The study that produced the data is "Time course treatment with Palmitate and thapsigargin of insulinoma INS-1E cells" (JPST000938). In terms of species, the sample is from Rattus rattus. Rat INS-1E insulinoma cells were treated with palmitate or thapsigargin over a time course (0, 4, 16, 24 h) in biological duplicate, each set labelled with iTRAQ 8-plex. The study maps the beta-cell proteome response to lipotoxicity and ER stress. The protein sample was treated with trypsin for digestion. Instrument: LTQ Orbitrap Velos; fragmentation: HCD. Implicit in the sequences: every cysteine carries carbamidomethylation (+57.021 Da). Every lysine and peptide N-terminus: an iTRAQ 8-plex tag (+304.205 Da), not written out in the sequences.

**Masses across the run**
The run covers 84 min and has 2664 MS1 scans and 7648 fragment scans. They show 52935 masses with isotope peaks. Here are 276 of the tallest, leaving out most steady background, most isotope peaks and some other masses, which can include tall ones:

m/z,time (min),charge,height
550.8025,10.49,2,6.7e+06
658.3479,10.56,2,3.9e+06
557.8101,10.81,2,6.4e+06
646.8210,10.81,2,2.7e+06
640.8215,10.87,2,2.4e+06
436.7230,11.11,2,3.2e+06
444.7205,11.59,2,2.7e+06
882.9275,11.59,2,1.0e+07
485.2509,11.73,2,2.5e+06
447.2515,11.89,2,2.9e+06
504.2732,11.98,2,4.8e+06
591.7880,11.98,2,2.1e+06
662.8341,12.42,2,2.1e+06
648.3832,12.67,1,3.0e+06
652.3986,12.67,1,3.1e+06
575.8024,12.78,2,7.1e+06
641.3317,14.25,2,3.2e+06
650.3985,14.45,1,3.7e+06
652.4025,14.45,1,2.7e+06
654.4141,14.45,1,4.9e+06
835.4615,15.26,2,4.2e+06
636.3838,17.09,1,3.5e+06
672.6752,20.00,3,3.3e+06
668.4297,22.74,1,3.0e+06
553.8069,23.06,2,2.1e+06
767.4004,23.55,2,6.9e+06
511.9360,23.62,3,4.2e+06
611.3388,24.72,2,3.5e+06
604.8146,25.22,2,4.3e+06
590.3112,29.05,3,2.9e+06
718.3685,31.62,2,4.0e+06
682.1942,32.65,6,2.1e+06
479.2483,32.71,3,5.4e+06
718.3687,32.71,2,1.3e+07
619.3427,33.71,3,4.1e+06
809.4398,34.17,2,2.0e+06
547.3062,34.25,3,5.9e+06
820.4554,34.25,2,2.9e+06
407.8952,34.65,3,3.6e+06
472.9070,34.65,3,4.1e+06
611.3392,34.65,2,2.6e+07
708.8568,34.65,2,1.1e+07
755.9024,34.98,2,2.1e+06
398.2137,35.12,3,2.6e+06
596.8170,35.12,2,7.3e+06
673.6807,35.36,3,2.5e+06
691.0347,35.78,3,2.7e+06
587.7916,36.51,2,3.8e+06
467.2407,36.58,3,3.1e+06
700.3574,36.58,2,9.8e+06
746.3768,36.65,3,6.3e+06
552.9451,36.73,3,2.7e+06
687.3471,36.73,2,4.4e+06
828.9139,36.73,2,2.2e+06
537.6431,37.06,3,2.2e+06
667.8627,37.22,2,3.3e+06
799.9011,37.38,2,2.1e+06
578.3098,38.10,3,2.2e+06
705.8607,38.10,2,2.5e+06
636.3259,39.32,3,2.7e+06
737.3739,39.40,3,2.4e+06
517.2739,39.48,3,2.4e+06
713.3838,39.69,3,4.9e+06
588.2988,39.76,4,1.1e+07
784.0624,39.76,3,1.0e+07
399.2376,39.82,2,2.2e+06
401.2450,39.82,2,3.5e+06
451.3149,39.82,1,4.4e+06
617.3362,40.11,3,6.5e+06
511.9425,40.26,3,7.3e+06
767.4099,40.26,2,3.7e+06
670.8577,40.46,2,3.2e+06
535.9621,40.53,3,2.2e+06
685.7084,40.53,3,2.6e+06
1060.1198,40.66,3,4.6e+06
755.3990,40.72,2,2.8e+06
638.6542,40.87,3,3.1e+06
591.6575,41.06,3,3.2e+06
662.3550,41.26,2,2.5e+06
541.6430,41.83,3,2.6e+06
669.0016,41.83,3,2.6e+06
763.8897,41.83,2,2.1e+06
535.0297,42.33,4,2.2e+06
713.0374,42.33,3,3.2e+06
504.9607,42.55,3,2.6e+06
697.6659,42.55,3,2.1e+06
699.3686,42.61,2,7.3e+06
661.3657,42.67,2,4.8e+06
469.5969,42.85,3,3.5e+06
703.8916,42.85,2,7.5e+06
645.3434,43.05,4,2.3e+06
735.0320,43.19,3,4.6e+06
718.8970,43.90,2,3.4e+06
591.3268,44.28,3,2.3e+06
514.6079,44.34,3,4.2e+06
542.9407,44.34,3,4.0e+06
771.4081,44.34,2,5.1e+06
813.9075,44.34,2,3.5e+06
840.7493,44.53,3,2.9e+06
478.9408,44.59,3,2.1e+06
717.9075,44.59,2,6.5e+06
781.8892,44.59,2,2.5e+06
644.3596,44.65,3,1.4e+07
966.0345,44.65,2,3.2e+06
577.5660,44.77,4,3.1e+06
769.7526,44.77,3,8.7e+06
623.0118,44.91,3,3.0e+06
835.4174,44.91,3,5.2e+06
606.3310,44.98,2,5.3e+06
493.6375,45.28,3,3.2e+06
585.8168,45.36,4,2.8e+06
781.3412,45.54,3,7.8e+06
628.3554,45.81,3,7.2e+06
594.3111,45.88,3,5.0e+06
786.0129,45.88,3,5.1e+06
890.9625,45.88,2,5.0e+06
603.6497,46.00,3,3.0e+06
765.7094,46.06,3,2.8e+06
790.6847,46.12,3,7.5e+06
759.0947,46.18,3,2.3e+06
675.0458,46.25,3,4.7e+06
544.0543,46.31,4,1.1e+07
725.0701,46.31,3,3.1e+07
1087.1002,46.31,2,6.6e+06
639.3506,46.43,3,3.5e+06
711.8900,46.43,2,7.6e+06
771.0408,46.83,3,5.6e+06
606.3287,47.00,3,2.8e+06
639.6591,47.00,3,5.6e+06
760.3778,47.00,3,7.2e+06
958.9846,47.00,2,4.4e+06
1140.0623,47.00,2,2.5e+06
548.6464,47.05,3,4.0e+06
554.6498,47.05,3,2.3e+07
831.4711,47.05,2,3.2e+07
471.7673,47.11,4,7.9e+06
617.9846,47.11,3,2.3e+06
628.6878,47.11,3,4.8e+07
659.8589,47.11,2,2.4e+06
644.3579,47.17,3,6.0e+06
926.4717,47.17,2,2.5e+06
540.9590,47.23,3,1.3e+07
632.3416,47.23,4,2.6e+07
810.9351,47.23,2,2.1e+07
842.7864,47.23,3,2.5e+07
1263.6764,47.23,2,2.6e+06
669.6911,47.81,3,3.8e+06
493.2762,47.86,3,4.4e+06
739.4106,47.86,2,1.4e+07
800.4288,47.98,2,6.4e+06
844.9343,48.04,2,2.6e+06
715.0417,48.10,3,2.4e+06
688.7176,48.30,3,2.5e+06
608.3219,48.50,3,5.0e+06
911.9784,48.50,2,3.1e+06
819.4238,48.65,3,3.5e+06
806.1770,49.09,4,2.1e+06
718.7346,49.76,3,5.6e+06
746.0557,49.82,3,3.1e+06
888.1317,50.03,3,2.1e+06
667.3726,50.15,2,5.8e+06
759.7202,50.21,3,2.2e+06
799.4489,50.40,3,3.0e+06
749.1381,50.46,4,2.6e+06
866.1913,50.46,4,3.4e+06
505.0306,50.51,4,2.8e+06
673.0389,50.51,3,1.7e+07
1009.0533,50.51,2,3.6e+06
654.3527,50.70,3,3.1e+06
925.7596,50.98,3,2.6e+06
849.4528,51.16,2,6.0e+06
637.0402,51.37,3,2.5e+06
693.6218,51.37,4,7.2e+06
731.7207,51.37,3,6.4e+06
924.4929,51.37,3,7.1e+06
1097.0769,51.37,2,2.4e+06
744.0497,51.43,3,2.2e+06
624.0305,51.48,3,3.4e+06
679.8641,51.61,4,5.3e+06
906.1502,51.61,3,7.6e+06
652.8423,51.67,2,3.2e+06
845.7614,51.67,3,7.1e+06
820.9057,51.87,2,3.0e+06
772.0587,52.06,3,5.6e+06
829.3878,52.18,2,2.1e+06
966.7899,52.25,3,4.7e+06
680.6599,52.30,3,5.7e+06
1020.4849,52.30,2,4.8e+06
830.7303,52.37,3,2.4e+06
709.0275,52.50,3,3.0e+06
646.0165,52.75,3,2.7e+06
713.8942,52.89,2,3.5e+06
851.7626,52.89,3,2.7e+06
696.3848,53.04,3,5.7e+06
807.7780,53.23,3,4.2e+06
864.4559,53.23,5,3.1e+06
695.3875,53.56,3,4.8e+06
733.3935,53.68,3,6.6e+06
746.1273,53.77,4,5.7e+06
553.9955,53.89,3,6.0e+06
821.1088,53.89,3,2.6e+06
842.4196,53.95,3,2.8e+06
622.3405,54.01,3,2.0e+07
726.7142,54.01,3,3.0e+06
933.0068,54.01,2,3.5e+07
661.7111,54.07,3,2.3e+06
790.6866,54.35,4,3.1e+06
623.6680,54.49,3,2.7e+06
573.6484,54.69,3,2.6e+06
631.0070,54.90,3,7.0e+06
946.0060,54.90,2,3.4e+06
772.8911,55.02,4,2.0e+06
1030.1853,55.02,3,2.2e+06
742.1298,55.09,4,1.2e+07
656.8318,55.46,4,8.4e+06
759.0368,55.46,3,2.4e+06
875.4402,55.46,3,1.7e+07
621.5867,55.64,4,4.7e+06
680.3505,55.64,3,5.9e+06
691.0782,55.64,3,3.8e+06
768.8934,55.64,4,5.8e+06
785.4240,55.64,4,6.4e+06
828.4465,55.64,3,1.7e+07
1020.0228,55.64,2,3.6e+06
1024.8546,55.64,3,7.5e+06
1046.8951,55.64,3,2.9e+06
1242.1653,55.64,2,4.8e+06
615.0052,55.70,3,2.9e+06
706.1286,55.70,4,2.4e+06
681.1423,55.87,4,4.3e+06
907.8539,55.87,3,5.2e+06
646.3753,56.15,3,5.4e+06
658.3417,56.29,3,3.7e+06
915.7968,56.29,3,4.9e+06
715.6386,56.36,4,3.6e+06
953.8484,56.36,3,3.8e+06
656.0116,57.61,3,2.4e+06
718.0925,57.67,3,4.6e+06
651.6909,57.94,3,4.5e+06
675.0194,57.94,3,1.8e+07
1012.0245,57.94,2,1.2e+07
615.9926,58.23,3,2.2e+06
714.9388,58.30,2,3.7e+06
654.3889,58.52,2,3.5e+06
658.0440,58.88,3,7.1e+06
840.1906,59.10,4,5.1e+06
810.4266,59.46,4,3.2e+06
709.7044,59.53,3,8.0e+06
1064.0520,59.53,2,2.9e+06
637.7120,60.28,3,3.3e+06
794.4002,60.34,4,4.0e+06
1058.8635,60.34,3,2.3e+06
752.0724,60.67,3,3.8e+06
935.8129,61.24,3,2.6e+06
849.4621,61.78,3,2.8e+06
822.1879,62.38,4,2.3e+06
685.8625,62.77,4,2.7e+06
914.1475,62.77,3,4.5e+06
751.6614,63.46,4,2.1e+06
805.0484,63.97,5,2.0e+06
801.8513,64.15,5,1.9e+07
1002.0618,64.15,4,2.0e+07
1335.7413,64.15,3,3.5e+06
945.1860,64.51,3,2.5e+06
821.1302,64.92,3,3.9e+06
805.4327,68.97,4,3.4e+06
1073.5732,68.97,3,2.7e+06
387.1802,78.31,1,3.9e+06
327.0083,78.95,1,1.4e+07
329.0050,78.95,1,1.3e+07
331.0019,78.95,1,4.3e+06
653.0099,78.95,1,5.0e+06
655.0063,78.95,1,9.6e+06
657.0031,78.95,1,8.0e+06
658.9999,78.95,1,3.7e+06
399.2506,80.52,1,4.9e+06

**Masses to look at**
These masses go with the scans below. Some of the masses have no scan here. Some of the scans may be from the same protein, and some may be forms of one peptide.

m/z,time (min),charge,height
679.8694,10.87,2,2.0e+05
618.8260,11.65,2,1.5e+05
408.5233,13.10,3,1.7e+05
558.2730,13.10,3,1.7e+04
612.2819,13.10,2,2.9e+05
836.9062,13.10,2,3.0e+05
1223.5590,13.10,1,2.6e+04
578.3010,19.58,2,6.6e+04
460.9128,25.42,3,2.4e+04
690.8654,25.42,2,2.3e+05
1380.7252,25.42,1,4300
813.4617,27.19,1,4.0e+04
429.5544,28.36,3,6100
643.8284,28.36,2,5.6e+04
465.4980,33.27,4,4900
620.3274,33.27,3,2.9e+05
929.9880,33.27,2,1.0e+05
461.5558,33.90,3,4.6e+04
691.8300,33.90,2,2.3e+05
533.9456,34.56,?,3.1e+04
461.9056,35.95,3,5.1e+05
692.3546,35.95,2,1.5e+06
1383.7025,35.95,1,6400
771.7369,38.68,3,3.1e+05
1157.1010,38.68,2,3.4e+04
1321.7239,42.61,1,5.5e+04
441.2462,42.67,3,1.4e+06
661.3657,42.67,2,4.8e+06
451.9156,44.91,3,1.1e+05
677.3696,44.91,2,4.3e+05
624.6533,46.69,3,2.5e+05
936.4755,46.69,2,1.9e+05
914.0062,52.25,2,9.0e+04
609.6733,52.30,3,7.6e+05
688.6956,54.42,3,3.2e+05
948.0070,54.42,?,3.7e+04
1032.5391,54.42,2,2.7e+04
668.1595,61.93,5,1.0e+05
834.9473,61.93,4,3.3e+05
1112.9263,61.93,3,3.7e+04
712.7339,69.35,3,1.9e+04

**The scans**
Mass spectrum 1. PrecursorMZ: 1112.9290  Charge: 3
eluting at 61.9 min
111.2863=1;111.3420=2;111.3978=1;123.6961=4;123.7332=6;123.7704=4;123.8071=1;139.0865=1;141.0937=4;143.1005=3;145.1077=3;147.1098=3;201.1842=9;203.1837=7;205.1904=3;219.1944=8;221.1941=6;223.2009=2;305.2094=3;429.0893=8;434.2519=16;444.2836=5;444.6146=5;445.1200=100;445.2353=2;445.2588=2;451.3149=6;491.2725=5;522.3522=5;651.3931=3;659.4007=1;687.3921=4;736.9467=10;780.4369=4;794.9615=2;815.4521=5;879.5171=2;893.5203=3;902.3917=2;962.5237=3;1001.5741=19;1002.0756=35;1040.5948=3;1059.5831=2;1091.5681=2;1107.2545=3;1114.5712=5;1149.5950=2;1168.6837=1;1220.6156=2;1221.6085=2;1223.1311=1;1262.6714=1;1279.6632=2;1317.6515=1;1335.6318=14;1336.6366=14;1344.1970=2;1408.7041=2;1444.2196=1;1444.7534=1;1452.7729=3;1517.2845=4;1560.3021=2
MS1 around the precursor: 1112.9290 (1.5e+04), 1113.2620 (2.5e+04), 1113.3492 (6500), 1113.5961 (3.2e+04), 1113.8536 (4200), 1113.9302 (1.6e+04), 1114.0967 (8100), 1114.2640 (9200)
Possible identities:
1. EGPVQFEEDPFGLDKFLEEAK (99%)
Matched peaks: 1002.0756 = y12 2+ isotope, 1001.5741 = y12 2+, 434.2519 = b1, 1336.6366 = b9 isotope, 1335.6318 = b9, 736.9467 = y7 2+, 451.3149 = y1, 815.4521 = b5, 491.2725 = b2, 522.3522 = y2, 687.3921 = b4, 780.4369 = y4, 651.3931 = y3, 1107.2545 = p-NH3 3+, 893.5203 = y5, 1040.5948 = y6, 305.2094 = whole tag, 962.5237 = b6, 1091.5681 = b7, 1221.6085 = b8 isotope, 1220.6156 = b8, 879.5171 = y10 2+, 659.4007 = a4

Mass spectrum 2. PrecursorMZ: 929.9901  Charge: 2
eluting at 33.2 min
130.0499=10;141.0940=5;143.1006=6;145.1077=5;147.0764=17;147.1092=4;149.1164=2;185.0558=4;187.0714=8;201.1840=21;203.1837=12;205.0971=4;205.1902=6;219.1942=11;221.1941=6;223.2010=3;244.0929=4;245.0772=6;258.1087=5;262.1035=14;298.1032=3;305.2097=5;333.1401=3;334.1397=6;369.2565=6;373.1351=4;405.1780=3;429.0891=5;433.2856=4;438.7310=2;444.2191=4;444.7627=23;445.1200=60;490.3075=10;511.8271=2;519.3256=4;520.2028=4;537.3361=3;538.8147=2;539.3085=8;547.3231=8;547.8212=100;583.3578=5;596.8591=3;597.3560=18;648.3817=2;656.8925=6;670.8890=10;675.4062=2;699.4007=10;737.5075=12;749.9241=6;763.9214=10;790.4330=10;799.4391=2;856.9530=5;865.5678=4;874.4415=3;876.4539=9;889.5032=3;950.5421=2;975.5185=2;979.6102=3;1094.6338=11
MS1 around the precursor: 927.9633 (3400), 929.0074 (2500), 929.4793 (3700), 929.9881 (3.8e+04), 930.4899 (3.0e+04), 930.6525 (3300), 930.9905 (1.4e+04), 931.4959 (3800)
Possible identities:
1. KQNDVFGEADQ (99%)
Matched peaks: 597.3560 = b5 2+, 147.0764 = y1, 262.1035 = y2, 737.5075 = b1, 1094.6338 = b4, 670.8890 = b6 2+, 130.0499 = y1-NH3, 763.9214 = b8 2+, 790.4330 = b9-H2O 2+, 699.4007 = b7 2+, 245.0772 = y2-NH3, 334.1397 = FGE internal, 305.2097 = whole tag, 258.1087 = GEA internal, 856.9530 = b10 2+, 373.1351 = GEAD internal, 244.0929 = y2-H2O, 865.5678 = b2, 405.1780 = FGEA internal, 333.1401 = y3, 979.6102 = b3, 799.4391 = b9 2+

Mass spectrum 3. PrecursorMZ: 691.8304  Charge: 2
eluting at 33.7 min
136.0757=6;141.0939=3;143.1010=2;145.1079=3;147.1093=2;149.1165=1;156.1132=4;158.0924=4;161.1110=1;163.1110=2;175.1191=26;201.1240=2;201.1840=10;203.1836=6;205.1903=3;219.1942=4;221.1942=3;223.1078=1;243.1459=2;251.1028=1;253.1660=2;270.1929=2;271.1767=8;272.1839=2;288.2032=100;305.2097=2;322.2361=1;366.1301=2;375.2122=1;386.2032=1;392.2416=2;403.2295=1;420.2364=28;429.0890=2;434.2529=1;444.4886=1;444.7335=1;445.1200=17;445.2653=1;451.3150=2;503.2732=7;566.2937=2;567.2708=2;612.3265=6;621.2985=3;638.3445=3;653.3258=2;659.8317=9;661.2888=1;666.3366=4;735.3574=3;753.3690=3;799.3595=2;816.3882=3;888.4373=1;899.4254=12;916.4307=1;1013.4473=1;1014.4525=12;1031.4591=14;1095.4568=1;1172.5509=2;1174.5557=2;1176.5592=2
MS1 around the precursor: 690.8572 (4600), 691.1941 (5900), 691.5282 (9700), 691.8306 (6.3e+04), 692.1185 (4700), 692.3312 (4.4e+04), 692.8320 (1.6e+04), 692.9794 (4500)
Possible identities:
1. DM[Oxidation]YSYDIR (99%)
Matched peaks: 288.2032 = y2, 420.2364 = b1, 175.1191 = y1, 1031.4591 = b6-CH4SO, 899.4254 = y7-CH4SO, 659.8317 = p-CH4SO 2+, 271.1767 = y2-NH3, 503.2732 = b2-CH4SO, 136.0757 = immonium Y, 158.0924 = y1-NH3, 666.3366 = b3-CH4SO, 816.3882 = y6, 753.3690 = b4-CH4SO, 305.2097 = whole tag, 653.3258 = y5, 366.1301 = SYD internal, 392.2416 = a1, 272.1839 = y2-NH3 isotope, 567.2708 = b2, 799.3595 = b4-H2O, 566.2937 = y4, 270.1929 = y2-H2O, 386.2032 = y3-NH3, 251.1028 = YS internal, 1095.4568 = b6, 403.2295 = y3, 916.4307 = b5-CH4SO, 223.1078 = YS-CO internal

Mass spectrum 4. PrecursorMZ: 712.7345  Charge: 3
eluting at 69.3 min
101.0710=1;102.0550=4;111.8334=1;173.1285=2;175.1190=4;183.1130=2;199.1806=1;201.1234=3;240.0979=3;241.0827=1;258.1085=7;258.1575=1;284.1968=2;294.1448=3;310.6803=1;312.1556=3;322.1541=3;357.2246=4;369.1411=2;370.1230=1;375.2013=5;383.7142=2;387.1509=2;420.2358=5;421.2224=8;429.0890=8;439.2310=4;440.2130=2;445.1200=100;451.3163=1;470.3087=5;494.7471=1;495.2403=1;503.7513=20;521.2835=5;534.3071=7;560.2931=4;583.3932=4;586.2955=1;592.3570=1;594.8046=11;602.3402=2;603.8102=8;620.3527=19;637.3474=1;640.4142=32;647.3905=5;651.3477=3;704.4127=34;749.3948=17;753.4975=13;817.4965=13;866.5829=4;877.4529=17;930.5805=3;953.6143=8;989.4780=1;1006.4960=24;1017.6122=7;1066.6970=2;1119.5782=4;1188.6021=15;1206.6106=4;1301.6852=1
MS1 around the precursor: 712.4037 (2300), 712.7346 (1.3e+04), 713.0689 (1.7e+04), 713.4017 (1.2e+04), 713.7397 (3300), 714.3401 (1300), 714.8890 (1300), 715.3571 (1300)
Possible identities:
1. DTVEQELSLLGLLVM[Oxidation]R (99%)
Matched peaks: 704.4127 = y6, 640.4142 = y6-CH4SO, 1006.4960 = b6, 620.3527 = b3, 877.4529 = b5, 749.3948 = b4, 1188.6021 = b8-H2O, 817.4965 = y7, 753.4975 = y7-CH4SO, 421.2224 = y3, 953.6143 = y9-CH4SO, 534.3071 = y4, 258.1085 = EQ internal, 1017.6122 = y9, 647.3905 = y5, 521.2835 = b2, 420.2358 = b1, 470.3087 = y4-CH4SO, 583.3932 = y5-CH4SO, 357.2246 = y3-CH4SO, 866.5829 = y8-CH4SO, 102.0550 = immonium E, 1206.6106 = b8, 175.1190 = y1, 1119.5782 = b7, 240.0979 = EQ-H2O internal, 930.5805 = y8, 322.1541 = y2, 201.1234 = TV internal, 284.1968 = LLG internal, 602.3402 = b3-H2O, 387.1509 = EQE internal, 369.1411 = EQE-H2O internal, 183.1130 = TV-H2O internal, 173.1285 = TV-CO internal, 1066.6970 = y10-CH4SO, 1301.6852 = b9-H2O, 592.3570 = a3, 989.4780 = b6-NH3, 101.0710 = immonium Q, 258.1575 = y2-CH4SO

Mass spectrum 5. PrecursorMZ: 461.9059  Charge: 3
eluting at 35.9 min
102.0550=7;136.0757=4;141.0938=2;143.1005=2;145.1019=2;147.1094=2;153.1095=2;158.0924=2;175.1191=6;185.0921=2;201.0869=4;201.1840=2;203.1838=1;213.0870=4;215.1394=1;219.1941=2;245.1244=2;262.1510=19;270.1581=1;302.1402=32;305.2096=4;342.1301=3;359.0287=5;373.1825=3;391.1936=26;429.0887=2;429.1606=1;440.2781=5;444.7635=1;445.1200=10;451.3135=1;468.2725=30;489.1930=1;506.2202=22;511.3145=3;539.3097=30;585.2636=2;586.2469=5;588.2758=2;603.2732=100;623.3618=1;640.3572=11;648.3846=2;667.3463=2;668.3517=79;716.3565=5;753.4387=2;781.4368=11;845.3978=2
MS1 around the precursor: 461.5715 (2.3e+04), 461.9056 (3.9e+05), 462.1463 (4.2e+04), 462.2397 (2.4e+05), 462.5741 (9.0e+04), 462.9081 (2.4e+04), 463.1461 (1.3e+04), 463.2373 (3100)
Possible identities:
1. YAEIPDESR (99%)
Matched peaks: 603.2732 = y5, 668.3517 = b3, 302.1402 = y5 2+, 468.2725 = b1, 539.3097 = b2, 391.1936 = y3, 506.2202 = y4, 262.1510 = y2, 640.3572 = a3, 781.4368 = b4, 102.0550 = immonium E, 175.1191 = y1, 440.2781 = a1, 716.3565 = y6, 586.2469 = y5-NH3, 201.0869 = AE internal, 305.2096 = whole tag, 213.0870 = PD internal, 136.0757 = immonium Y, 342.1301 = PDE internal, 511.3145 = a2, 373.1825 = y3-H2O, 845.3978 = y7, 245.1244 = y2-NH3, 585.2636 = y5-H2O, 185.0921 = PD-CO internal, 753.4387 = a4, 158.0924 = y1-NH3, 489.1930 = y4-NH3, 429.1606 = PDES internal

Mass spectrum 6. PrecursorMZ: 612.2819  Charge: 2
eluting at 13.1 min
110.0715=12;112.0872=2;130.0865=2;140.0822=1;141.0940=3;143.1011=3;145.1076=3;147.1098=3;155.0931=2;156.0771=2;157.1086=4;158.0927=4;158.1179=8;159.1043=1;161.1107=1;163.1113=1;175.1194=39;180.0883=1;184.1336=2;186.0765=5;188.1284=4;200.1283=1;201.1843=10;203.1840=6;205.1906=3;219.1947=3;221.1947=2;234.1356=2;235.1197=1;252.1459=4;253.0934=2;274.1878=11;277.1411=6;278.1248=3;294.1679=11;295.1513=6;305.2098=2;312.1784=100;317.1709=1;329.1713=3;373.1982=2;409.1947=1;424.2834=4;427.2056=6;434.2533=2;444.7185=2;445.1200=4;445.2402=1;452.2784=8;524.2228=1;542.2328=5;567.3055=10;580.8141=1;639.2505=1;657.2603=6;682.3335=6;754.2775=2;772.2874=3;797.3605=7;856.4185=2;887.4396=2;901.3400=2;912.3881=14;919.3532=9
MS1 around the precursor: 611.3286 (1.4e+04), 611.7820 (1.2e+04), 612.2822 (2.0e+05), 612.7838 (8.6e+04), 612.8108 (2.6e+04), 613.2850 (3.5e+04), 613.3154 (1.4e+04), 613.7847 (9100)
Possible identities:
1. FDDDDHR (99%)
Matched peaks: 312.1784 = y2, 175.1194 = y1, 912.3881 = b5, 110.0715 = immonium H, 294.1679 = y2-H2O, 567.3055 = b2, 452.2784 = b1, 797.3605 = b4, 295.1513 = y2-NH3, 657.2603 = y5, 427.2056 = y3, 682.3335 = b3, 542.2328 = y4, 158.0927 = y1-NH3, 424.2834 = a1, 157.1086 = y1-H2O, 772.2874 = y6, 305.2098 = whole tag, 112.0872 = immonium R-NH3, 253.0934 = DH internal, 754.2775 = y6-H2O, 639.2505 = y5-H2O, 524.2228 = y4-H2O, 409.1947 = y3-H2O

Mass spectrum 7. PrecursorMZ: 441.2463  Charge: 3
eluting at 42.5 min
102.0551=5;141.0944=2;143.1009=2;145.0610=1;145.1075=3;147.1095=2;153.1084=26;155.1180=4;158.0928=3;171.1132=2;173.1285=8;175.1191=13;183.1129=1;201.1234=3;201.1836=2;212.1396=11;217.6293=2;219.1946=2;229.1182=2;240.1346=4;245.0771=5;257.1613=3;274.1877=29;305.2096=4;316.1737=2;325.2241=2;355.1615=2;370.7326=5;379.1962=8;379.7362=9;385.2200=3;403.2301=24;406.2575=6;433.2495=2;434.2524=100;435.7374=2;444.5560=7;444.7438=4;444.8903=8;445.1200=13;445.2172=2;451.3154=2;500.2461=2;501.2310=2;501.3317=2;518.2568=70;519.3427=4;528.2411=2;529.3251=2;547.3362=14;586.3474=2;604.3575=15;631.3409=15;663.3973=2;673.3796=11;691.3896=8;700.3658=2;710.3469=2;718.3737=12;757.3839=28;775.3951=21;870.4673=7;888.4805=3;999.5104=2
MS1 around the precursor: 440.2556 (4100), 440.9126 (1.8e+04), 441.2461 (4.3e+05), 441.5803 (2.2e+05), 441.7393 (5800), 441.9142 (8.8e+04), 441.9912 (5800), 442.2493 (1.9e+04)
Possible identities:
1. ELGSLDEVR (99%)
Matched peaks: 434.2524 = b1, 518.2568 = y4, 274.1877 = y2, 757.3839 = y7-H2O, 403.2301 = y3, 775.3951 = y7, 604.3575 = b3, 631.3409 = y5, 547.3362 = b2, 175.1191 = y1, 718.3737 = y6, 673.3796 = b4-H2O, 379.1962 = y7-H2O 2+, 691.3896 = b4, 173.1285 = SL-CO internal, 870.4673 = y8-H2O, 406.2575 = a1, 102.0551 = immonium E, 245.0771 = DE internal, 519.3427 = a2, 305.2096 = whole tag, 444.7438 = y8 2+, 385.2200 = y3-H2O, 257.1613 = y2-NH3, 201.1234 = SL internal, 888.4805 = y8, 158.0928 = y1-NH3, 529.3251 = b2-H2O, 663.3973 = a4, 435.7374 = y8-H2O 2+, 501.2310 = y4-NH3, 500.2461 = y4-H2O, 171.1132 = LG internal, 229.1182 = LD internal, 700.3658 = y6-H2O, 316.1737 = y5 2+, 586.3474 = b3-H2O, 183.1129 = SL-H2O internal, 145.0610 = GS internal

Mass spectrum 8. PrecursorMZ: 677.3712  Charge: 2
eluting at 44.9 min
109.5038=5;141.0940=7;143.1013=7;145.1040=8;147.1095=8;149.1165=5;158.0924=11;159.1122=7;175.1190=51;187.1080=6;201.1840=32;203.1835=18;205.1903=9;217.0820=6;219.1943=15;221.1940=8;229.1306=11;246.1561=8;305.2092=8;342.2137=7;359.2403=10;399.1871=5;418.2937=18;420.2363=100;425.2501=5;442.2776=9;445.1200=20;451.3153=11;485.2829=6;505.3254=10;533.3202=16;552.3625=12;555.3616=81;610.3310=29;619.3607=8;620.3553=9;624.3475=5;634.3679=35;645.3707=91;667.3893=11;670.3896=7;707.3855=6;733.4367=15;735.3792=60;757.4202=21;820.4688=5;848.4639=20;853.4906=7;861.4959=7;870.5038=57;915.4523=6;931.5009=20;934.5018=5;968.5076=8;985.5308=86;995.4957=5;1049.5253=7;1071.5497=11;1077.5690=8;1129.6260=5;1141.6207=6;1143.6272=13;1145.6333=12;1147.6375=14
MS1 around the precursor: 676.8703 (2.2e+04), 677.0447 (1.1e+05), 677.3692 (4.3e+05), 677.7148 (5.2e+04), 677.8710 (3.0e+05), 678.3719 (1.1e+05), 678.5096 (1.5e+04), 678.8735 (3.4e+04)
Possible identities:
1. DISDLM[Oxidation]LAR (99%)
Matched peaks: 420.2363 = b1, 645.3707 = p-CH4SO 2+, 555.3616 = y5-CH4SO, 735.3792 = b4, 870.5038 = y8-CH4SO, 175.1190 = y1, 757.4202 = y7-CH4SO, 931.5009 = b6-CH4SO, 848.4639 = b5, 533.3202 = b2, 158.0924 = y1-NH3, 229.1306 = y2-NH3, 505.3254 = a2, 359.2403 = y3, 620.3553 = b3, 442.2776 = y4-CH4SO, 305.2092 = whole tag, 619.3607 = y5, 246.1561 = y2, 670.3896 = y6-CH4SO, 342.2137 = y3-NH3, 707.3855 = a4, 820.4688 = a5, 934.5018 = y8, 995.4957 = b6

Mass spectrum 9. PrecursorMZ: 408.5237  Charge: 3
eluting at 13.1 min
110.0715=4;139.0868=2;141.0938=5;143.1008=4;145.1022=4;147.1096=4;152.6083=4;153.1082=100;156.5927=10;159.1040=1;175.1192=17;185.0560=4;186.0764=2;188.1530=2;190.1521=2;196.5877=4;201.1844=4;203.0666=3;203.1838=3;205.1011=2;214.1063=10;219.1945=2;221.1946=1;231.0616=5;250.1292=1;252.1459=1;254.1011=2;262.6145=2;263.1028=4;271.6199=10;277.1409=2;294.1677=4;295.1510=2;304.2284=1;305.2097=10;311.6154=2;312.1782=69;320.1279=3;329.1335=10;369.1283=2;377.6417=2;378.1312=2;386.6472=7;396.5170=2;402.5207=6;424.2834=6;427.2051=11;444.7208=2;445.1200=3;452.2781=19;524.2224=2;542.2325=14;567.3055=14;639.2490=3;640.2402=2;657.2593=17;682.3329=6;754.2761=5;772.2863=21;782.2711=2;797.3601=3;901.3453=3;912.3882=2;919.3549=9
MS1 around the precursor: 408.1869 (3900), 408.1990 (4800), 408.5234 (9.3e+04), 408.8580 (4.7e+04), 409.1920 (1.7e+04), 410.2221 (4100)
Same neutral mass as scan 6, in a different charge state and at about the same time. The peaks in common include that scan's b4, b5, y1, y2, y3, y4, y5 and y6.
Possible identities:
1. FDDDDHR (99%)
Matched peaks: 312.1782 = y2, 772.2863 = y6, 452.2781 = b1, 175.1192 = y1, 657.2593 = y5, 567.3055 = b2, 542.2325 = y4, 427.2051 = y3, 271.6199 = y4 2+, 214.1063 = y3 2+, 305.2097 = whole tag, 329.1335 = y5 2+, 156.5927 = y2 2+, 386.6472 = y6 2+, 682.3329 = b3, 424.2834 = a1, 402.5207 = p-H2O 3+, 754.2761 = y6-H2O, 231.0616 = DD internal, 294.1677 = y2-H2O, 110.0715 = immonium H, 320.1279 = y5-H2O 2+, 203.0666 = DD-CO internal, 797.3601 = b4, 639.2490 = y5-H2O, 377.6417 = y6-H2O 2+, 262.6145 = y4-H2O 2+, 912.3882 = b5, 205.1011 = y3-H2O 2+, 378.1312 = y6-NH3 2+, 295.1510 = y2-NH3, 524.2224 = y4-H2O

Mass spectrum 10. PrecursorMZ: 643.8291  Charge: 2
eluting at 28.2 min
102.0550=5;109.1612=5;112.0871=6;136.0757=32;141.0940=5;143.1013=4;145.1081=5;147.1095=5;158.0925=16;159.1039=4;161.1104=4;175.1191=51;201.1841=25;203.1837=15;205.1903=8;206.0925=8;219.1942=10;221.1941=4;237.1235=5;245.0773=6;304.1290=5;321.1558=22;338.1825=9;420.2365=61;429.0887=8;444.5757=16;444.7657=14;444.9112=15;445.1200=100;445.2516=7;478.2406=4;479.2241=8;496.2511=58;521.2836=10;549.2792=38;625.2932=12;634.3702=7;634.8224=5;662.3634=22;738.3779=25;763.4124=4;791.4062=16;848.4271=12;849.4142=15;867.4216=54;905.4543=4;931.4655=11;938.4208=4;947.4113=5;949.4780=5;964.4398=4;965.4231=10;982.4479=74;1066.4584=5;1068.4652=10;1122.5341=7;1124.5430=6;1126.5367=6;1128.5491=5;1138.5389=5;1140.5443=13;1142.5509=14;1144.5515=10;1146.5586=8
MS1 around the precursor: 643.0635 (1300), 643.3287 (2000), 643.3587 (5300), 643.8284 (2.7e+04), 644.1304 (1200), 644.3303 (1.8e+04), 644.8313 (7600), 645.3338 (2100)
Possible identities:
1. DELEGTYR (99%)
Matched peaks: 420.2365 = b1, 496.2511 = y4, 867.4216 = y7, 175.1191 = y1, 549.2792 = b2, 136.0757 = immonium Y, 738.3779 = y6, 321.1558 = y2-NH3, 662.3634 = b3, 791.4062 = b4, 158.0925 = y1-NH3, 849.4142 = y7-H2O, 848.4271 = b5, 625.2932 = y5, 931.4655 = b6-H2O, 521.2836 = a2, 338.1825 = y2, 479.2241 = y4-NH3, 634.3702 = a3, 112.0871 = immonium R-NH3, 102.0550 = immonium E, 949.4780 = b6, 634.8224 = p-H2O 2+, 478.2406 = y4-H2O, 763.4124 = a4

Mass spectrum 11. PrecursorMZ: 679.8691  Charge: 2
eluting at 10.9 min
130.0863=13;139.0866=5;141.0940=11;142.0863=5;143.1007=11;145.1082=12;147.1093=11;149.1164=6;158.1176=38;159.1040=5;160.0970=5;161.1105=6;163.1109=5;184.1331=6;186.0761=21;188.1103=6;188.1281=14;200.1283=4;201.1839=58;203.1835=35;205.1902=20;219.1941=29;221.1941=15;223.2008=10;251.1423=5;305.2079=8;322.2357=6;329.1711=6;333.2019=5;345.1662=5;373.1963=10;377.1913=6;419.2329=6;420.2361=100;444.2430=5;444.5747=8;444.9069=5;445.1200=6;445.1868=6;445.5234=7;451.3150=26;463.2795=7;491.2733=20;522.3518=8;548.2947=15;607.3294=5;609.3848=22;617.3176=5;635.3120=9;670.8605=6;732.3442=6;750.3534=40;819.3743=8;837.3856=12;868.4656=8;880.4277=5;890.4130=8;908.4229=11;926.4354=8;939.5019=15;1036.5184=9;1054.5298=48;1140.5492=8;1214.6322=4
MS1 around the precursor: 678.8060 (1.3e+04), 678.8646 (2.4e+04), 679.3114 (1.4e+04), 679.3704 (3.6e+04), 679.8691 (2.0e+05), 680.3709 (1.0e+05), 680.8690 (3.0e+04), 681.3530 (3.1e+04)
Possible identities:
1. DAGSDSAK (99%)
Matched peaks: 420.2361 = b1, 750.3534 = b5, 451.3150 = y1, 609.3848 = y3, 491.2733 = b2, 939.5019 = y7, 548.2947 = b3, 837.3856 = b6, 908.4229 = b7, 890.4130 = b7-H2O, 868.4656 = y6, 305.2079 = whole tag, 819.3743 = b6-H2O, 522.3518 = y2, 463.2795 = a2, 670.8605 = p-H2O 2+, 732.3442 = b5-H2O, 880.4277 = a7, 617.3176 = b4-H2O

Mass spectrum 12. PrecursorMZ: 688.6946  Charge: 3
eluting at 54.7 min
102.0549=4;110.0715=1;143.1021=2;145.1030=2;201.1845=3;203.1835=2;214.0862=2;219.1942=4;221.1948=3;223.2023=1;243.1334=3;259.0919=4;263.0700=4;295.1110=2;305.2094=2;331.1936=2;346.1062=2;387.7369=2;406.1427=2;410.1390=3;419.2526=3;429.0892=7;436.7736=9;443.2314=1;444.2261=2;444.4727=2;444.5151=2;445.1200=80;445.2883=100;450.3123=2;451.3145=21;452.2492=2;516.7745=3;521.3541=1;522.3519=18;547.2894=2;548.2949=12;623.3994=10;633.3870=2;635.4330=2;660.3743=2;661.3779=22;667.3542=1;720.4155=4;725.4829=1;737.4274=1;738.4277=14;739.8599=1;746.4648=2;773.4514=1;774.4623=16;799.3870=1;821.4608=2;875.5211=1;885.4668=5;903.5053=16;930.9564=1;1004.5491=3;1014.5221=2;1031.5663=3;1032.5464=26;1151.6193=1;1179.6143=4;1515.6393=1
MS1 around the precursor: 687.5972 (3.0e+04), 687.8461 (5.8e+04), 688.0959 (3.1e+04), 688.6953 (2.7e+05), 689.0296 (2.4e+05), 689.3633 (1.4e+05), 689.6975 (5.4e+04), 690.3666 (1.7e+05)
Possible identities:
1. NELLEEFM[Oxidation]DTAK (99%)
Matched peaks: 1032.5464 = b6, 661.3779 = b3, 451.3145 = y1, 522.3519 = y2, 903.5053 = b5, 774.4623 = b4, 738.4277 = y4, 548.2949 = b2, 623.3994 = y3, 885.4668 = y5, 720.4155 = y4-H2O, 1179.6143 = b7, 102.0549 = immonium E, 419.2526 = b1, 410.1390 = FM[Oxidation]D internal, 1004.5491 = a6, 821.4608 = y5-CH4SO, 746.4648 = a4, 305.2094 = whole tag, 633.3870 = a3, 667.3542 = p-CH4SO 3+, 1151.6193 = a7, 875.5211 = a5, 443.2314 = y5 2+

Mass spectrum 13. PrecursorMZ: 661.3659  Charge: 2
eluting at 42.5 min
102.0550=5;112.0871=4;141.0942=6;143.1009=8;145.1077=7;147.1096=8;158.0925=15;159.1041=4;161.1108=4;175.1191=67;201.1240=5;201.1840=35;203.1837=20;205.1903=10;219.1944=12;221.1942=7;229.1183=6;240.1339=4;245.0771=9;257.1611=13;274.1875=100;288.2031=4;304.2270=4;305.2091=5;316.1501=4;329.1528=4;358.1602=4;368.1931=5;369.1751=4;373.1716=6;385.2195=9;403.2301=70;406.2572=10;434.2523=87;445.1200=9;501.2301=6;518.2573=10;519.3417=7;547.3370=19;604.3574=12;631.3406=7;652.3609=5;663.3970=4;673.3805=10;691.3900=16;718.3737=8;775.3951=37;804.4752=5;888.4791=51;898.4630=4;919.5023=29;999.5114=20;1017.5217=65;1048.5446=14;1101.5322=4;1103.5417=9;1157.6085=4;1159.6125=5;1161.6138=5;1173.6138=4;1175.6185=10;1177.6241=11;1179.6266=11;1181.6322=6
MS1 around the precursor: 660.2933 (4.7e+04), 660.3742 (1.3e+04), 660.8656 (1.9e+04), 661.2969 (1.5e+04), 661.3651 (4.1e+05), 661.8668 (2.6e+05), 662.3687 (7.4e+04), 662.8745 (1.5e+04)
Same neutral mass as scan 7, in a different charge state and at about the same time. Shared peaks include scan 7's y1, y2, y3, y4, y5, y6, y7 and y8.
Possible identities:
1. ELGSLDEVR (99%)
Matched peaks: 274.1875 = y2, 434.2523 = b1, 403.2301 = y3, 175.1191 = y1, 888.4791 = y8, 775.3951 = y7, 919.5023 = b6, 547.3370 = b2, 691.3900 = b4, 158.0925 = y1-NH3, 1048.5446 = b7, 257.1611 = y2-NH3, 604.3574 = b3, 673.3805 = b4-H2O, 406.2572 = a1, 518.2573 = y4, 245.0771 = DE internal, 385.2195 = y3-H2O, 718.3737 = y6, 519.3417 = a2, 631.3406 = y5, 501.2301 = y4-NH3, 229.1183 = LD internal, 373.1716 = GSLD internal, 201.1240 = SL internal, 305.2091 = whole tag, 652.3609 = p-H2O 2+, 804.4752 = b5, 102.0550 = immonium E, 663.3970 = a4, 316.1501 = SLD internal, 358.1602 = LDE internal, 112.0871 = immonium R-NH3

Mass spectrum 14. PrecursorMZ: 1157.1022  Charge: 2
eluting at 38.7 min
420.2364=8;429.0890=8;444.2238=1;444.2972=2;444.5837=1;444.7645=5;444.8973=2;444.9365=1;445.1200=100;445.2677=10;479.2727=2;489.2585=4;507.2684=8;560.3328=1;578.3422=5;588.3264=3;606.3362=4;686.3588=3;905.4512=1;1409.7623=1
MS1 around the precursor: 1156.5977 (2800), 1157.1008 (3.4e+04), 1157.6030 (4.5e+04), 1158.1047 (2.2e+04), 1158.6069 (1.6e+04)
Possible identities:
1. DSVPSDSPPITVQPQANTR (90%)
Matched peaks: 420.2364 = b1, 507.2684 = b2, 578.3422 = a3, 606.3362 = b3, 489.2585 = b2-H2O, 686.3588 = y6, 588.3264 = b3-H2O, 479.2727 = a2, 905.4512 = b6

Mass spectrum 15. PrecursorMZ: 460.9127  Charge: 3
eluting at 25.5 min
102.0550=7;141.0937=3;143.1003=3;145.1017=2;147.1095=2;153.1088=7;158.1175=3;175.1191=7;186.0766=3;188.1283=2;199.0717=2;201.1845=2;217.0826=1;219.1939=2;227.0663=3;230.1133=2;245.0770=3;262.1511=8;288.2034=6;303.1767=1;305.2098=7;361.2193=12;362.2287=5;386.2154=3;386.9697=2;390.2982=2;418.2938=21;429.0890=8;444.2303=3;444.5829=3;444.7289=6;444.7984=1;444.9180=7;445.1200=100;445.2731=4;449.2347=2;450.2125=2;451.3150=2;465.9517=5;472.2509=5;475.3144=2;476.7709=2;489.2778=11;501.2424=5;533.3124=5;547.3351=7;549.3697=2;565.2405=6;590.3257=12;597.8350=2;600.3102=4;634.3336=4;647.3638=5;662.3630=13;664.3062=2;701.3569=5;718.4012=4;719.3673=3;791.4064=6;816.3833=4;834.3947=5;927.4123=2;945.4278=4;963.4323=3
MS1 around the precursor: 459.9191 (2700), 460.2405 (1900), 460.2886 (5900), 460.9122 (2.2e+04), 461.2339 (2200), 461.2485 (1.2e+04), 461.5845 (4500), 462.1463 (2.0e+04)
Possible identities:
1. IEDETQVSR (99%)
Matched peaks: 418.2938 = b1, 662.3630 = b3, 590.3257 = y5, 361.2193 = y3, 489.2778 = y4, 262.1511 = y2, 547.3351 = b2, 305.2098 = whole tag, 102.0550 = immonium E, 175.1191 = y1, 791.4064 = b4, 701.3569 = y6-H2O, 834.3947 = y7, 472.2509 = y4-NH3, 362.2287 = y3 isotope, 816.3833 = y7-H2O, 945.4278 = y8-H2O, 719.3673 = y6, 963.4323 = y8, 390.2982 = a1

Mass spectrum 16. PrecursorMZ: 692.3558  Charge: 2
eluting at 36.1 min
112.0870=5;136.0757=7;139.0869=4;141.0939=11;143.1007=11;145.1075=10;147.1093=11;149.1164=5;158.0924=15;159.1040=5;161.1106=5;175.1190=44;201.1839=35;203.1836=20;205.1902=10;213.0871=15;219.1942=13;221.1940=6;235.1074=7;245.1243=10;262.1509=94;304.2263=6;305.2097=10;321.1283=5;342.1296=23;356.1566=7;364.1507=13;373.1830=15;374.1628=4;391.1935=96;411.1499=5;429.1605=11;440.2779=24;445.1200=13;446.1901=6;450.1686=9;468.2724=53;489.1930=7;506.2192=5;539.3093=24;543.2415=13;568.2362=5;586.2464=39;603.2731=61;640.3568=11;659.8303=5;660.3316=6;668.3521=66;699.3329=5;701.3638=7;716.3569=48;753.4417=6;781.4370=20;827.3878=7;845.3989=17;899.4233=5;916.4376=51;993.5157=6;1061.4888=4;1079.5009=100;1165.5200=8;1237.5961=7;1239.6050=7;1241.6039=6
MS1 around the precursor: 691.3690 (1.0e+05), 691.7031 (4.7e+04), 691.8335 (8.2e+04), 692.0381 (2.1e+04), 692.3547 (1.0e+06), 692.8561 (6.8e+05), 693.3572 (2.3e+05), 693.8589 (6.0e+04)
Same neutral mass as scan 5, at another charge and at about the same time. Shared peaks include that scan's b4, y1, y2, y3, y4, y5, y6 and y7.
Possible identities:
1. YAEIPDESR (99%)
Matched peaks: 391.1935 = y3, 262.1509 = y2, 668.3521 = b3, 603.2731 = y5, 468.2724 = b1, 916.4376 = y8, 716.3569 = y6, 175.1190 = y1, 586.2464 = y5-NH3, 539.3093 = b2, 440.2779 = a1, 342.1296 = PDE internal, 781.4370 = b4, 845.3989 = y7, 213.0871 = PD internal, 373.1830 = y3-H2O, 158.0924 = y1-NH3, 640.3568 = a3, 429.1605 = PDES internal, 245.1243 = y2-NH3, 305.2097 = whole tag, 827.3878 = y7-H2O, 489.1930 = y4-NH3, 136.0757 = immonium Y, 753.4417 = a4, 993.5157 = b6, 506.2192 = y4, 112.0870 = immonium R-NH3, 699.3329 = y6-NH3, 374.1628 = y3-NH3

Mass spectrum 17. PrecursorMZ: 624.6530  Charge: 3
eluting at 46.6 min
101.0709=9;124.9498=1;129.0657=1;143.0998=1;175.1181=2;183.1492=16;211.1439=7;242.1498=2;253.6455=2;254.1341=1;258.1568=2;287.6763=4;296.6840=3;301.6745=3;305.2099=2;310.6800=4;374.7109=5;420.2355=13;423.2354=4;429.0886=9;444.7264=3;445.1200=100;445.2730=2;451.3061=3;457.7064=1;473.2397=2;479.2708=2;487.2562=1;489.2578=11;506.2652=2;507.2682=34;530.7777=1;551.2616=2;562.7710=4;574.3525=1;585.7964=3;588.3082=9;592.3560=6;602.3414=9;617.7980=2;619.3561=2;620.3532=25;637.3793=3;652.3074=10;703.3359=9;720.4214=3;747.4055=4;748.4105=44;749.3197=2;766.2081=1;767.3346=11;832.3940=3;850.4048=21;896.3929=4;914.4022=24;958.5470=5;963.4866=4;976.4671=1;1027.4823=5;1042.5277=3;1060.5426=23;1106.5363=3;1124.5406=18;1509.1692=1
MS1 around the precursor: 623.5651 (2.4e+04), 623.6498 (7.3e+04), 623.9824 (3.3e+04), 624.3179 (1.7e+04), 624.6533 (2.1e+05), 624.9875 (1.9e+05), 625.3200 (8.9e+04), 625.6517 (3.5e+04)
Possible identities:
1. DSIQPLFDTQM[Oxidation]TR (99%)
Matched peaks: 748.4105 = b4, 507.2682 = b2, 620.3532 = b3, 914.4022 = y7, 1060.5426 = y9-CH4SO, 850.4048 = y7-CH4SO, 1124.5406 = y9, 183.1492 = PL-CO internal, 420.2355 = b1, 767.3346 = y6, 489.2578 = b2-H2O, 652.3074 = y5, 101.0709 = immonium Q, 588.3082 = y5-CH4SO, 703.3359 = y6-CH4SO, 602.3414 = b3-H2O, 211.1439 = PL internal, 592.3560 = a3, 1027.4823 = y8, 958.5470 = b6, 562.7710 = y9 2+, 896.3929 = y7-H2O, 963.4866 = y8-CH4SO, 720.4214 = a4, 1106.5363 = y9-H2O, 473.2397 = PLFD internal, 551.2616 = y4, 617.7980 = y10-H2O 2+, 175.1181 = y1, 305.2099 = whole tag, 749.3197 = y6-H2O, 479.2708 = a2, 242.1498 = IQ internal, 258.1568 = y2-H2O, 530.7777 = y9-CH4SO 2+, 487.2562 = y4-CH4SO, 457.7064 = y7 2+

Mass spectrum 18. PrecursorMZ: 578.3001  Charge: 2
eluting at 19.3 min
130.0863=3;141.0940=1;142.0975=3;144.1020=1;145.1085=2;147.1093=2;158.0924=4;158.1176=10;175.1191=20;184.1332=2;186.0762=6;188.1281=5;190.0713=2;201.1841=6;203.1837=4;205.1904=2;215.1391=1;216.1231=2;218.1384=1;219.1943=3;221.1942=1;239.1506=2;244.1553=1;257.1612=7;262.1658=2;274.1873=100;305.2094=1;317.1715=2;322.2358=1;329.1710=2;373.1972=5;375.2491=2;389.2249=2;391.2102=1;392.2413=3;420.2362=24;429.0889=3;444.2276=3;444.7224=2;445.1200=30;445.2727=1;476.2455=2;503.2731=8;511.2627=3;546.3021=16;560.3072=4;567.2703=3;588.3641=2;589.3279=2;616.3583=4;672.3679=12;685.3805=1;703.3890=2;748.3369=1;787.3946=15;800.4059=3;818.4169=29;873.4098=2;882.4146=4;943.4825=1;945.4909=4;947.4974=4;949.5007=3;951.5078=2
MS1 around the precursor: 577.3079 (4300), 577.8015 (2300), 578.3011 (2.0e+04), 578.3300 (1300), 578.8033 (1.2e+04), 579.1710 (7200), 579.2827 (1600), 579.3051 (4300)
Possible identities:
1. DM[Oxidation]LSDVR (99%)
Matched peaks: 274.1873 = y2, 818.4169 = b5-CH4SO, 420.2362 = b1, 175.1191 = y1, 546.3021 = p-CH4SO 2+, 672.3679 = y6-CH4SO, 503.2731 = b2-CH4SO, 257.1612 = y2-NH3, 158.0924 = y1-NH3, 882.4146 = b5, 616.3583 = b3-CH4SO, 567.2703 = b2, 392.2413 = a1, 703.3890 = b4-CH4SO, 589.3279 = y5, 476.2455 = y4, 305.2094 = whole tag

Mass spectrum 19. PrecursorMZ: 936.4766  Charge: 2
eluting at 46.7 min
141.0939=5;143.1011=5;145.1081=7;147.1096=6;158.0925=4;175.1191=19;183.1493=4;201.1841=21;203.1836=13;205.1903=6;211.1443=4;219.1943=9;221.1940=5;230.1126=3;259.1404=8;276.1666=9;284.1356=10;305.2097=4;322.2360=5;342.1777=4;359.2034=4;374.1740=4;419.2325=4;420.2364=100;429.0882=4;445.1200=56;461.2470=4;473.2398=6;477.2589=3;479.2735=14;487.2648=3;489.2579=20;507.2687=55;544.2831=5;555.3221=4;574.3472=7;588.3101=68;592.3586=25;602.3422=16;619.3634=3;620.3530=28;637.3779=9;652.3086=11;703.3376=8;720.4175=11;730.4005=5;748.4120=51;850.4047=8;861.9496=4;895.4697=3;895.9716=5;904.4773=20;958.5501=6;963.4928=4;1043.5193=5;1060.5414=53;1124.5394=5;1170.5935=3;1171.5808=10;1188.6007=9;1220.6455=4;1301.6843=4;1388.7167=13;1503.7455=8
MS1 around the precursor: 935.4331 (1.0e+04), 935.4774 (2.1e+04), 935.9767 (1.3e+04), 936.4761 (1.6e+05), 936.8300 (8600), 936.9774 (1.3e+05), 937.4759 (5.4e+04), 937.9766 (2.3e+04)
Same neutral mass as scan 17, at another charge and at about the same time. The peaks in common include scan 17's b1, b2, b3, b4, b6, y1, y5 and y9.
Possible identities:
1. DSIQPLFDTQM[Oxidation]TR (99%)
Matched peaks: 420.2364 = b1, 588.3101 = y5-CH4SO, 507.2687 = b2, 1060.5414 = y9-CH4SO, 748.4120 = b4, 620.3530 = b3, 592.3586 = a3, 489.2579 = b2-H2O, 904.4773 = p-CH4SO 2+, 175.1191 = y1, 602.3422 = b3-H2O, 479.2735 = a2, 1388.7167 = y12-CH4SO, 652.3086 = y5, 720.4175 = a4, 1188.6007 = y10-CH4SO, 276.1666 = y2, 259.1404 = y2-NH3, 850.4047 = y7-CH4SO, 703.3376 = y6-CH4SO, 473.2398 = PLFD internal, 958.5501 = b6, 1124.5394 = y9, 730.4005 = b4-H2O, 211.1443 = PL internal, 158.0925 = y1-NH3, 1301.6843 = y11-CH4SO, 305.2097 = whole tag, 183.1493 = PL-CO internal, 963.4928 = y8-CH4SO, 1220.6455 = b8, 359.2034 = y3-CH4SO, 230.1126 = TQ internal, 487.2648 = y4-CH4SO

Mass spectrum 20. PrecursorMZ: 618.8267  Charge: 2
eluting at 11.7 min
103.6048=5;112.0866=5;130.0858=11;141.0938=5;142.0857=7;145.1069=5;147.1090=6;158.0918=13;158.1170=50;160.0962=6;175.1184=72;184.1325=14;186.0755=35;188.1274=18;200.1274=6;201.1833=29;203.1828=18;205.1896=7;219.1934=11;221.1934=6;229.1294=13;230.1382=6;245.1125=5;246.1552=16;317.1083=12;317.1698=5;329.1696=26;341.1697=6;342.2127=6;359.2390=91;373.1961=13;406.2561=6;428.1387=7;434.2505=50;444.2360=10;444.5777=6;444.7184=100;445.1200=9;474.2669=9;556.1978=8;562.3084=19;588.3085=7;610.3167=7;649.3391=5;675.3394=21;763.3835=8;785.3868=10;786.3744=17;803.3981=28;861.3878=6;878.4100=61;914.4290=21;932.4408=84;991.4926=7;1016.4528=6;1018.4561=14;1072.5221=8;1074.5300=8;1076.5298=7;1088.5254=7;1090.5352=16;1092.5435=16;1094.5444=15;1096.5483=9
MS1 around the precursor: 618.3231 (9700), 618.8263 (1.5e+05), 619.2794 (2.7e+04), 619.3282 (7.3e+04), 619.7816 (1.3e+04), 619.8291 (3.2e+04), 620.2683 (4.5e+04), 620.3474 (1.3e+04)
Possible identities:
1. EQSNDIAR (99%)
Matched peaks: 359.2390 = y3, 175.1184 = y1, 878.4100 = b5, 434.2505 = b1, 803.3981 = y7, 329.1696 = y6-H2O 2+, 675.3394 = y6, 562.3084 = b2, 786.3744 = y7-NH3, 246.1552 = y2, 158.0918 = y1-NH3, 229.1294 = y2-NH3, 317.1083 = SND internal, 785.3868 = y7-H2O, 474.2669 = y4, 763.3835 = b4, 991.4926 = b6, 610.3167 = p-NH3 2+, 588.3085 = y5, 861.3878 = b5-NH3, 342.2127 = y3-NH3, 406.2561 = a1, 112.0866 = immonium R-NH3, 649.3391 = b3

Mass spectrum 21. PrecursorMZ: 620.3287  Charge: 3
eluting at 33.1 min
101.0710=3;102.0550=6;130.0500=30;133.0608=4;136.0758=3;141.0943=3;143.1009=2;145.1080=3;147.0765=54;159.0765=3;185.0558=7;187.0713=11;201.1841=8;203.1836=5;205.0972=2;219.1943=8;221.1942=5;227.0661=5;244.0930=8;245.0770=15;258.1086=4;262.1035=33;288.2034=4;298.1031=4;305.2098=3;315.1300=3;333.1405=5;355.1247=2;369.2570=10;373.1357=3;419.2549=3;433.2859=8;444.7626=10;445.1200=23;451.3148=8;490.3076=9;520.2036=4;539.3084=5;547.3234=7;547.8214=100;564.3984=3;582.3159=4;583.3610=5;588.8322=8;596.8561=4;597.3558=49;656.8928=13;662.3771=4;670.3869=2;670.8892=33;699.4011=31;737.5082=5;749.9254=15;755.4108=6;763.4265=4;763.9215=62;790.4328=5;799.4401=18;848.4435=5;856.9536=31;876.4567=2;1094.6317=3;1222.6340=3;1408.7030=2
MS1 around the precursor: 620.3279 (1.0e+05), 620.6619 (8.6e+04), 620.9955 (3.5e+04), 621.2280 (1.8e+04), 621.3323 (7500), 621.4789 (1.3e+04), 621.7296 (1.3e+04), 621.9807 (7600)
The same neutral mass as scan 2, in a different charge state and at about the same time. The peaks in common include that scan's b6 2+, b7 2+, b8 2+, b9 2+, b10 2+, y1, y2 and y3.
Possible identities:
1. KQNDVFGEADQ (99%)
Matched peaks: 547.8214 = b4 2+, 763.9215 = b8 2+, 147.0765 = y1, 597.3558 = b5 2+, 670.8892 = b6 2+, 262.1035 = y2, 699.4011 = b7 2+, 856.9536 = b10 2+, 130.0500 = y1-NH3, 799.4401 = b9 2+, 245.0770 = y2-NH3, 187.0713 = GE internal, 369.2570 = b1 2+, 490.3076 = b3 2+, 433.2859 = b2 2+, 244.0930 = y2-H2O, 102.0550 = immonium E, 755.4108 = b8-NH3 2+, 333.1405 = y3, 737.5082 = b1, 790.4328 = b9-H2O 2+, 539.3084 = b4-NH3 2+, 848.4435 = b10-NH3 2+, 258.1086 = GEA internal, 662.3771 = b6-NH3 2+, 315.1300 = y3-H2O, 305.2098 = whole tag, 373.1357 = GEAD internal, 1094.6317 = b4, 101.0710 = immonium Q, 159.0765 = GE-CO internal, 205.0972 = FG internal

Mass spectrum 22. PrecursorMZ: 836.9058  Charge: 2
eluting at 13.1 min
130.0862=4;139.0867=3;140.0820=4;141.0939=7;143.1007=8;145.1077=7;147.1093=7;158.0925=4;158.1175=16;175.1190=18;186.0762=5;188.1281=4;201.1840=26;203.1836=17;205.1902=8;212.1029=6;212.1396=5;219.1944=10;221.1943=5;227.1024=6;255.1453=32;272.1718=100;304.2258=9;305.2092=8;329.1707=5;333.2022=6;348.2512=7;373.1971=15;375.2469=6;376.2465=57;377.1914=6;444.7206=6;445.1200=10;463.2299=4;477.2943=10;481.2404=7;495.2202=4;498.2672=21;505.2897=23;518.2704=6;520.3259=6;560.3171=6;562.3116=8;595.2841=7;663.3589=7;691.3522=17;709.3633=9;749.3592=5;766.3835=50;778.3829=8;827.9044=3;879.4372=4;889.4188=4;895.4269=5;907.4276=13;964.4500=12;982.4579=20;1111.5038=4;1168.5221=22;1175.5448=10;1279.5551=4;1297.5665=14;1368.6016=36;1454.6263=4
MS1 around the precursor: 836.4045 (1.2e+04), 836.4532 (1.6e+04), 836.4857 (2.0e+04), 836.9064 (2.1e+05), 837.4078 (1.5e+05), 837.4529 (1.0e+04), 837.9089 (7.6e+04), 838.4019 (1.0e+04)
Possible identities:
1. AEGESEGPNPEPR (99%)
Matched peaks: 272.1718 = y2, 376.2465 = b1, 766.3835 = y7, 255.1453 = y2-NH3, 505.2897 = b2, 1168.5221 = y11, 498.2672 = y4, 982.4579 = y9, 175.1190 = y1, 691.3522 = b4, 1297.5665 = y12, 907.4276 = b6, 964.4500 = b7, 1175.5448 = b9, 477.2943 = a2, 709.3633 = y6, 305.2092 = whole tag, 778.3829 = b5, 562.3116 = b3, 348.2512 = a1, 595.2841 = y5-NH3, 481.2404 = y4-NH3, 663.3589 = a4, 227.1024 = PE internal, 212.1029 = PN internal, 895.4269 = y8, 749.3592 = y7-NH3, 889.4188 = b6-H2O, 879.4372 = a6, 158.0925 = y1-NH3, 1111.5038 = y10, 1279.5551 = y12-H2O, 827.9044 = p-H2O 2+

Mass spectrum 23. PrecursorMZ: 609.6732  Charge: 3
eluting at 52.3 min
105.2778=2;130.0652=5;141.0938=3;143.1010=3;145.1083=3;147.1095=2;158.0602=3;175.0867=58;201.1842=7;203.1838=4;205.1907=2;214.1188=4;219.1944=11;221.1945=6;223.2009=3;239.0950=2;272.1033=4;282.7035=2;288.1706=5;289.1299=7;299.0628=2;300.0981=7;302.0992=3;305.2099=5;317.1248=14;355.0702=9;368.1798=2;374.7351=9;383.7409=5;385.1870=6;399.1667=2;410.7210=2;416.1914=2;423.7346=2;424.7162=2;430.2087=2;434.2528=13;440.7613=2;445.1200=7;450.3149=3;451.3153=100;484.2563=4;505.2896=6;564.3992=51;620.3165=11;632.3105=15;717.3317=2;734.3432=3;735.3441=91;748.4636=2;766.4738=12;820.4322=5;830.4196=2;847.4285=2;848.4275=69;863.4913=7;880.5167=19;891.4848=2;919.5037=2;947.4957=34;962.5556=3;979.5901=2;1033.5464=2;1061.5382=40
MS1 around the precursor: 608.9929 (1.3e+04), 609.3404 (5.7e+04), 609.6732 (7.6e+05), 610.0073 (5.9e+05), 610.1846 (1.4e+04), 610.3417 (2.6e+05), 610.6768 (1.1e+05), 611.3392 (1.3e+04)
Possible identities:
1. EADDIVNW[Oxidation]LK (90%)
Matched peaks: 451.3153 = y1, 735.3441 = b4, 848.4275 = b5, 564.3992 = y2, 1061.5382 = b7, 947.4957 = b6, 880.5167 = y4, 317.1248 = NW[Oxidation] internal, 434.2528 = b1, 766.4738 = y3, 620.3165 = b3, 289.1299 = NW[Oxidation]-CO internal, 863.4913 = y4-NH3, 505.2896 = b2, 820.4322 = a5, 305.2099 = whole tag, 383.7409 = y3 2+, 214.1188 = VN internal, 962.5556 = y5-NH3, 302.0992 = ADD internal, 979.5901 = y5, 919.5037 = a6, 430.2087 = NW[Oxidation]L internal, 416.1914 = VNW[Oxidation] internal, 1033.5464 = a7, 717.3317 = b4-H2O, 440.7613 = y4 2+, 830.4196 = b5-H2O, 748.4636 = y3-H2O, 282.7035 = y2 2+

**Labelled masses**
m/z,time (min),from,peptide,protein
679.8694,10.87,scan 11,DAGSDSAK,P4hb
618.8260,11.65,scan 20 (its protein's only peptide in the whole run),EQSNDIAR,Cbx5 (rests on one peptide)
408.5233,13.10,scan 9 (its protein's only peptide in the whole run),FDDDDHR,Ssb (rests on one peptide)
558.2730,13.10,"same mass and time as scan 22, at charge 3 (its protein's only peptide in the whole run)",AEGESEGPNPEPR,Srsf4 (rests on one peptide)
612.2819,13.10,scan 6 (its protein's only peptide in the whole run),FDDDDHR,Ssb (rests on one peptide)
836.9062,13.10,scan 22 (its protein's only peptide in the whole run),AEGESEGPNPEPR,Srsf4 (rests on one peptide)
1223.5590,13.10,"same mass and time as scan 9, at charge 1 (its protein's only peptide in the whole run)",FDDDDHR,Ssb (rests on one peptide)
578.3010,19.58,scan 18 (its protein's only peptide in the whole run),DM[Oxidation]LSDVR,Eps15l1 (rests on one peptide)
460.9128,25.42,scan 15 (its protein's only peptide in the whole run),IEDETQVSR,Med22 (rests on one peptide)
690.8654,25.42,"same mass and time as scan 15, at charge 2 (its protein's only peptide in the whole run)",IEDETQVSR,Med22 (rests on one peptide)
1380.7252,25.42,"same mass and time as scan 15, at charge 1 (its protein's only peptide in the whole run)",IEDETQVSR,Med22 (rests on one peptide)
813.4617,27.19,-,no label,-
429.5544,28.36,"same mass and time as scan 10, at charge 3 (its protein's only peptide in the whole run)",DELEGTYR,Dnmbp (rests on one peptide)
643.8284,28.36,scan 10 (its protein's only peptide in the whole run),DELEGTYR,Dnmbp (rests on one peptide)
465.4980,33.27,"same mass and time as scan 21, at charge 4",KQNDVFGEADQ,Gdi1
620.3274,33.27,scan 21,KQNDVFGEADQ,Gdi1
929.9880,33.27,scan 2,KQNDVFGEADQ,Gdi1
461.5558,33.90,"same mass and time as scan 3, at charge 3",DM[Oxidation]YSYDIR,Sardh
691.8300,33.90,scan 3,DM[Oxidation]YSYDIR,Sardh
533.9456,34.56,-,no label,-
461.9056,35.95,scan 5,YAEIPDESR,Dock11
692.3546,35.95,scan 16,YAEIPDESR,Dock11
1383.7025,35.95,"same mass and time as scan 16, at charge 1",YAEIPDESR,Dock11
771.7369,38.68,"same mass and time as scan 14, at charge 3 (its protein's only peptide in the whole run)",DSVPSDSPPITVQPQANTR,Avl9 (rests on one peptide)
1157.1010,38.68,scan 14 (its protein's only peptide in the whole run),DSVPSDSPPITVQPQANTR,Avl9 (rests on one peptide)
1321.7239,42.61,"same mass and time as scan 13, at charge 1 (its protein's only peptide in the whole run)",ELGSLDEVR,Blvra (rests on one peptide)
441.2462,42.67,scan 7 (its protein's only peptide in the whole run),ELGSLDEVR,Blvra (rests on one peptide)
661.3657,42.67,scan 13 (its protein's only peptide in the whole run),ELGSLDEVR,Blvra (rests on one peptide)
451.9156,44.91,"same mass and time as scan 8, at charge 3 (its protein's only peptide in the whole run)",DISDLM[Oxidation]LAR,Arhgef11 (rests on one peptide)
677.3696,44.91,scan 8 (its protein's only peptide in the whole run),DISDLM[Oxidation]LAR,Arhgef11 (rests on one peptide)
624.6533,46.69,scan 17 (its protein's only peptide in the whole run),DSIQPLFDTQM[Oxidation]TR,Cul9 (rests on one peptide)
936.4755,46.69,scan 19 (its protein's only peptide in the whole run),DSIQPLFDTQM[Oxidation]TR,Cul9 (rests on one peptide)
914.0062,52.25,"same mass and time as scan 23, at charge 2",EADDIVNW[Oxidation]LK,P4hb
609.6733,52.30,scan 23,EADDIVNW[Oxidation]LK,P4hb
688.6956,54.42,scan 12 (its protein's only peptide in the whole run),NELLEEFM[Oxidation]DTAK,Ptcd3 (rests on one peptide)
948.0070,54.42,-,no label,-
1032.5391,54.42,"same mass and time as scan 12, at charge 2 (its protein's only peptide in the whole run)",NELLEEFM[Oxidation]DTAK,Ptcd3 (rests on one peptide)
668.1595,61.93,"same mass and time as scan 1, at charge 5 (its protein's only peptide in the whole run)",EGPVQFEEDPFGLDKFLEEAK,Snw1 (rests on one peptide)
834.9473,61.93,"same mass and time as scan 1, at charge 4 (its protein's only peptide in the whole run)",EGPVQFEEDPFGLDKFLEEAK,Snw1 (rests on one peptide)
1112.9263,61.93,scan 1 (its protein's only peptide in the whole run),EGPVQFEEDPFGLDKFLEEAK,Snw1 (rests on one peptide)
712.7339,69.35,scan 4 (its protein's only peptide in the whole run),DTVEQELSLLGLLVM[Oxidation]R,Atp13a2 (rests on one peptide)

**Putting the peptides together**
- Scans 11 and 23: 2 peptides of Protein disulfide-isomerase (P4hb, P04785, Rattus norvegicus). These scans cover residues 123-132 and 165-172 of its 509 residues.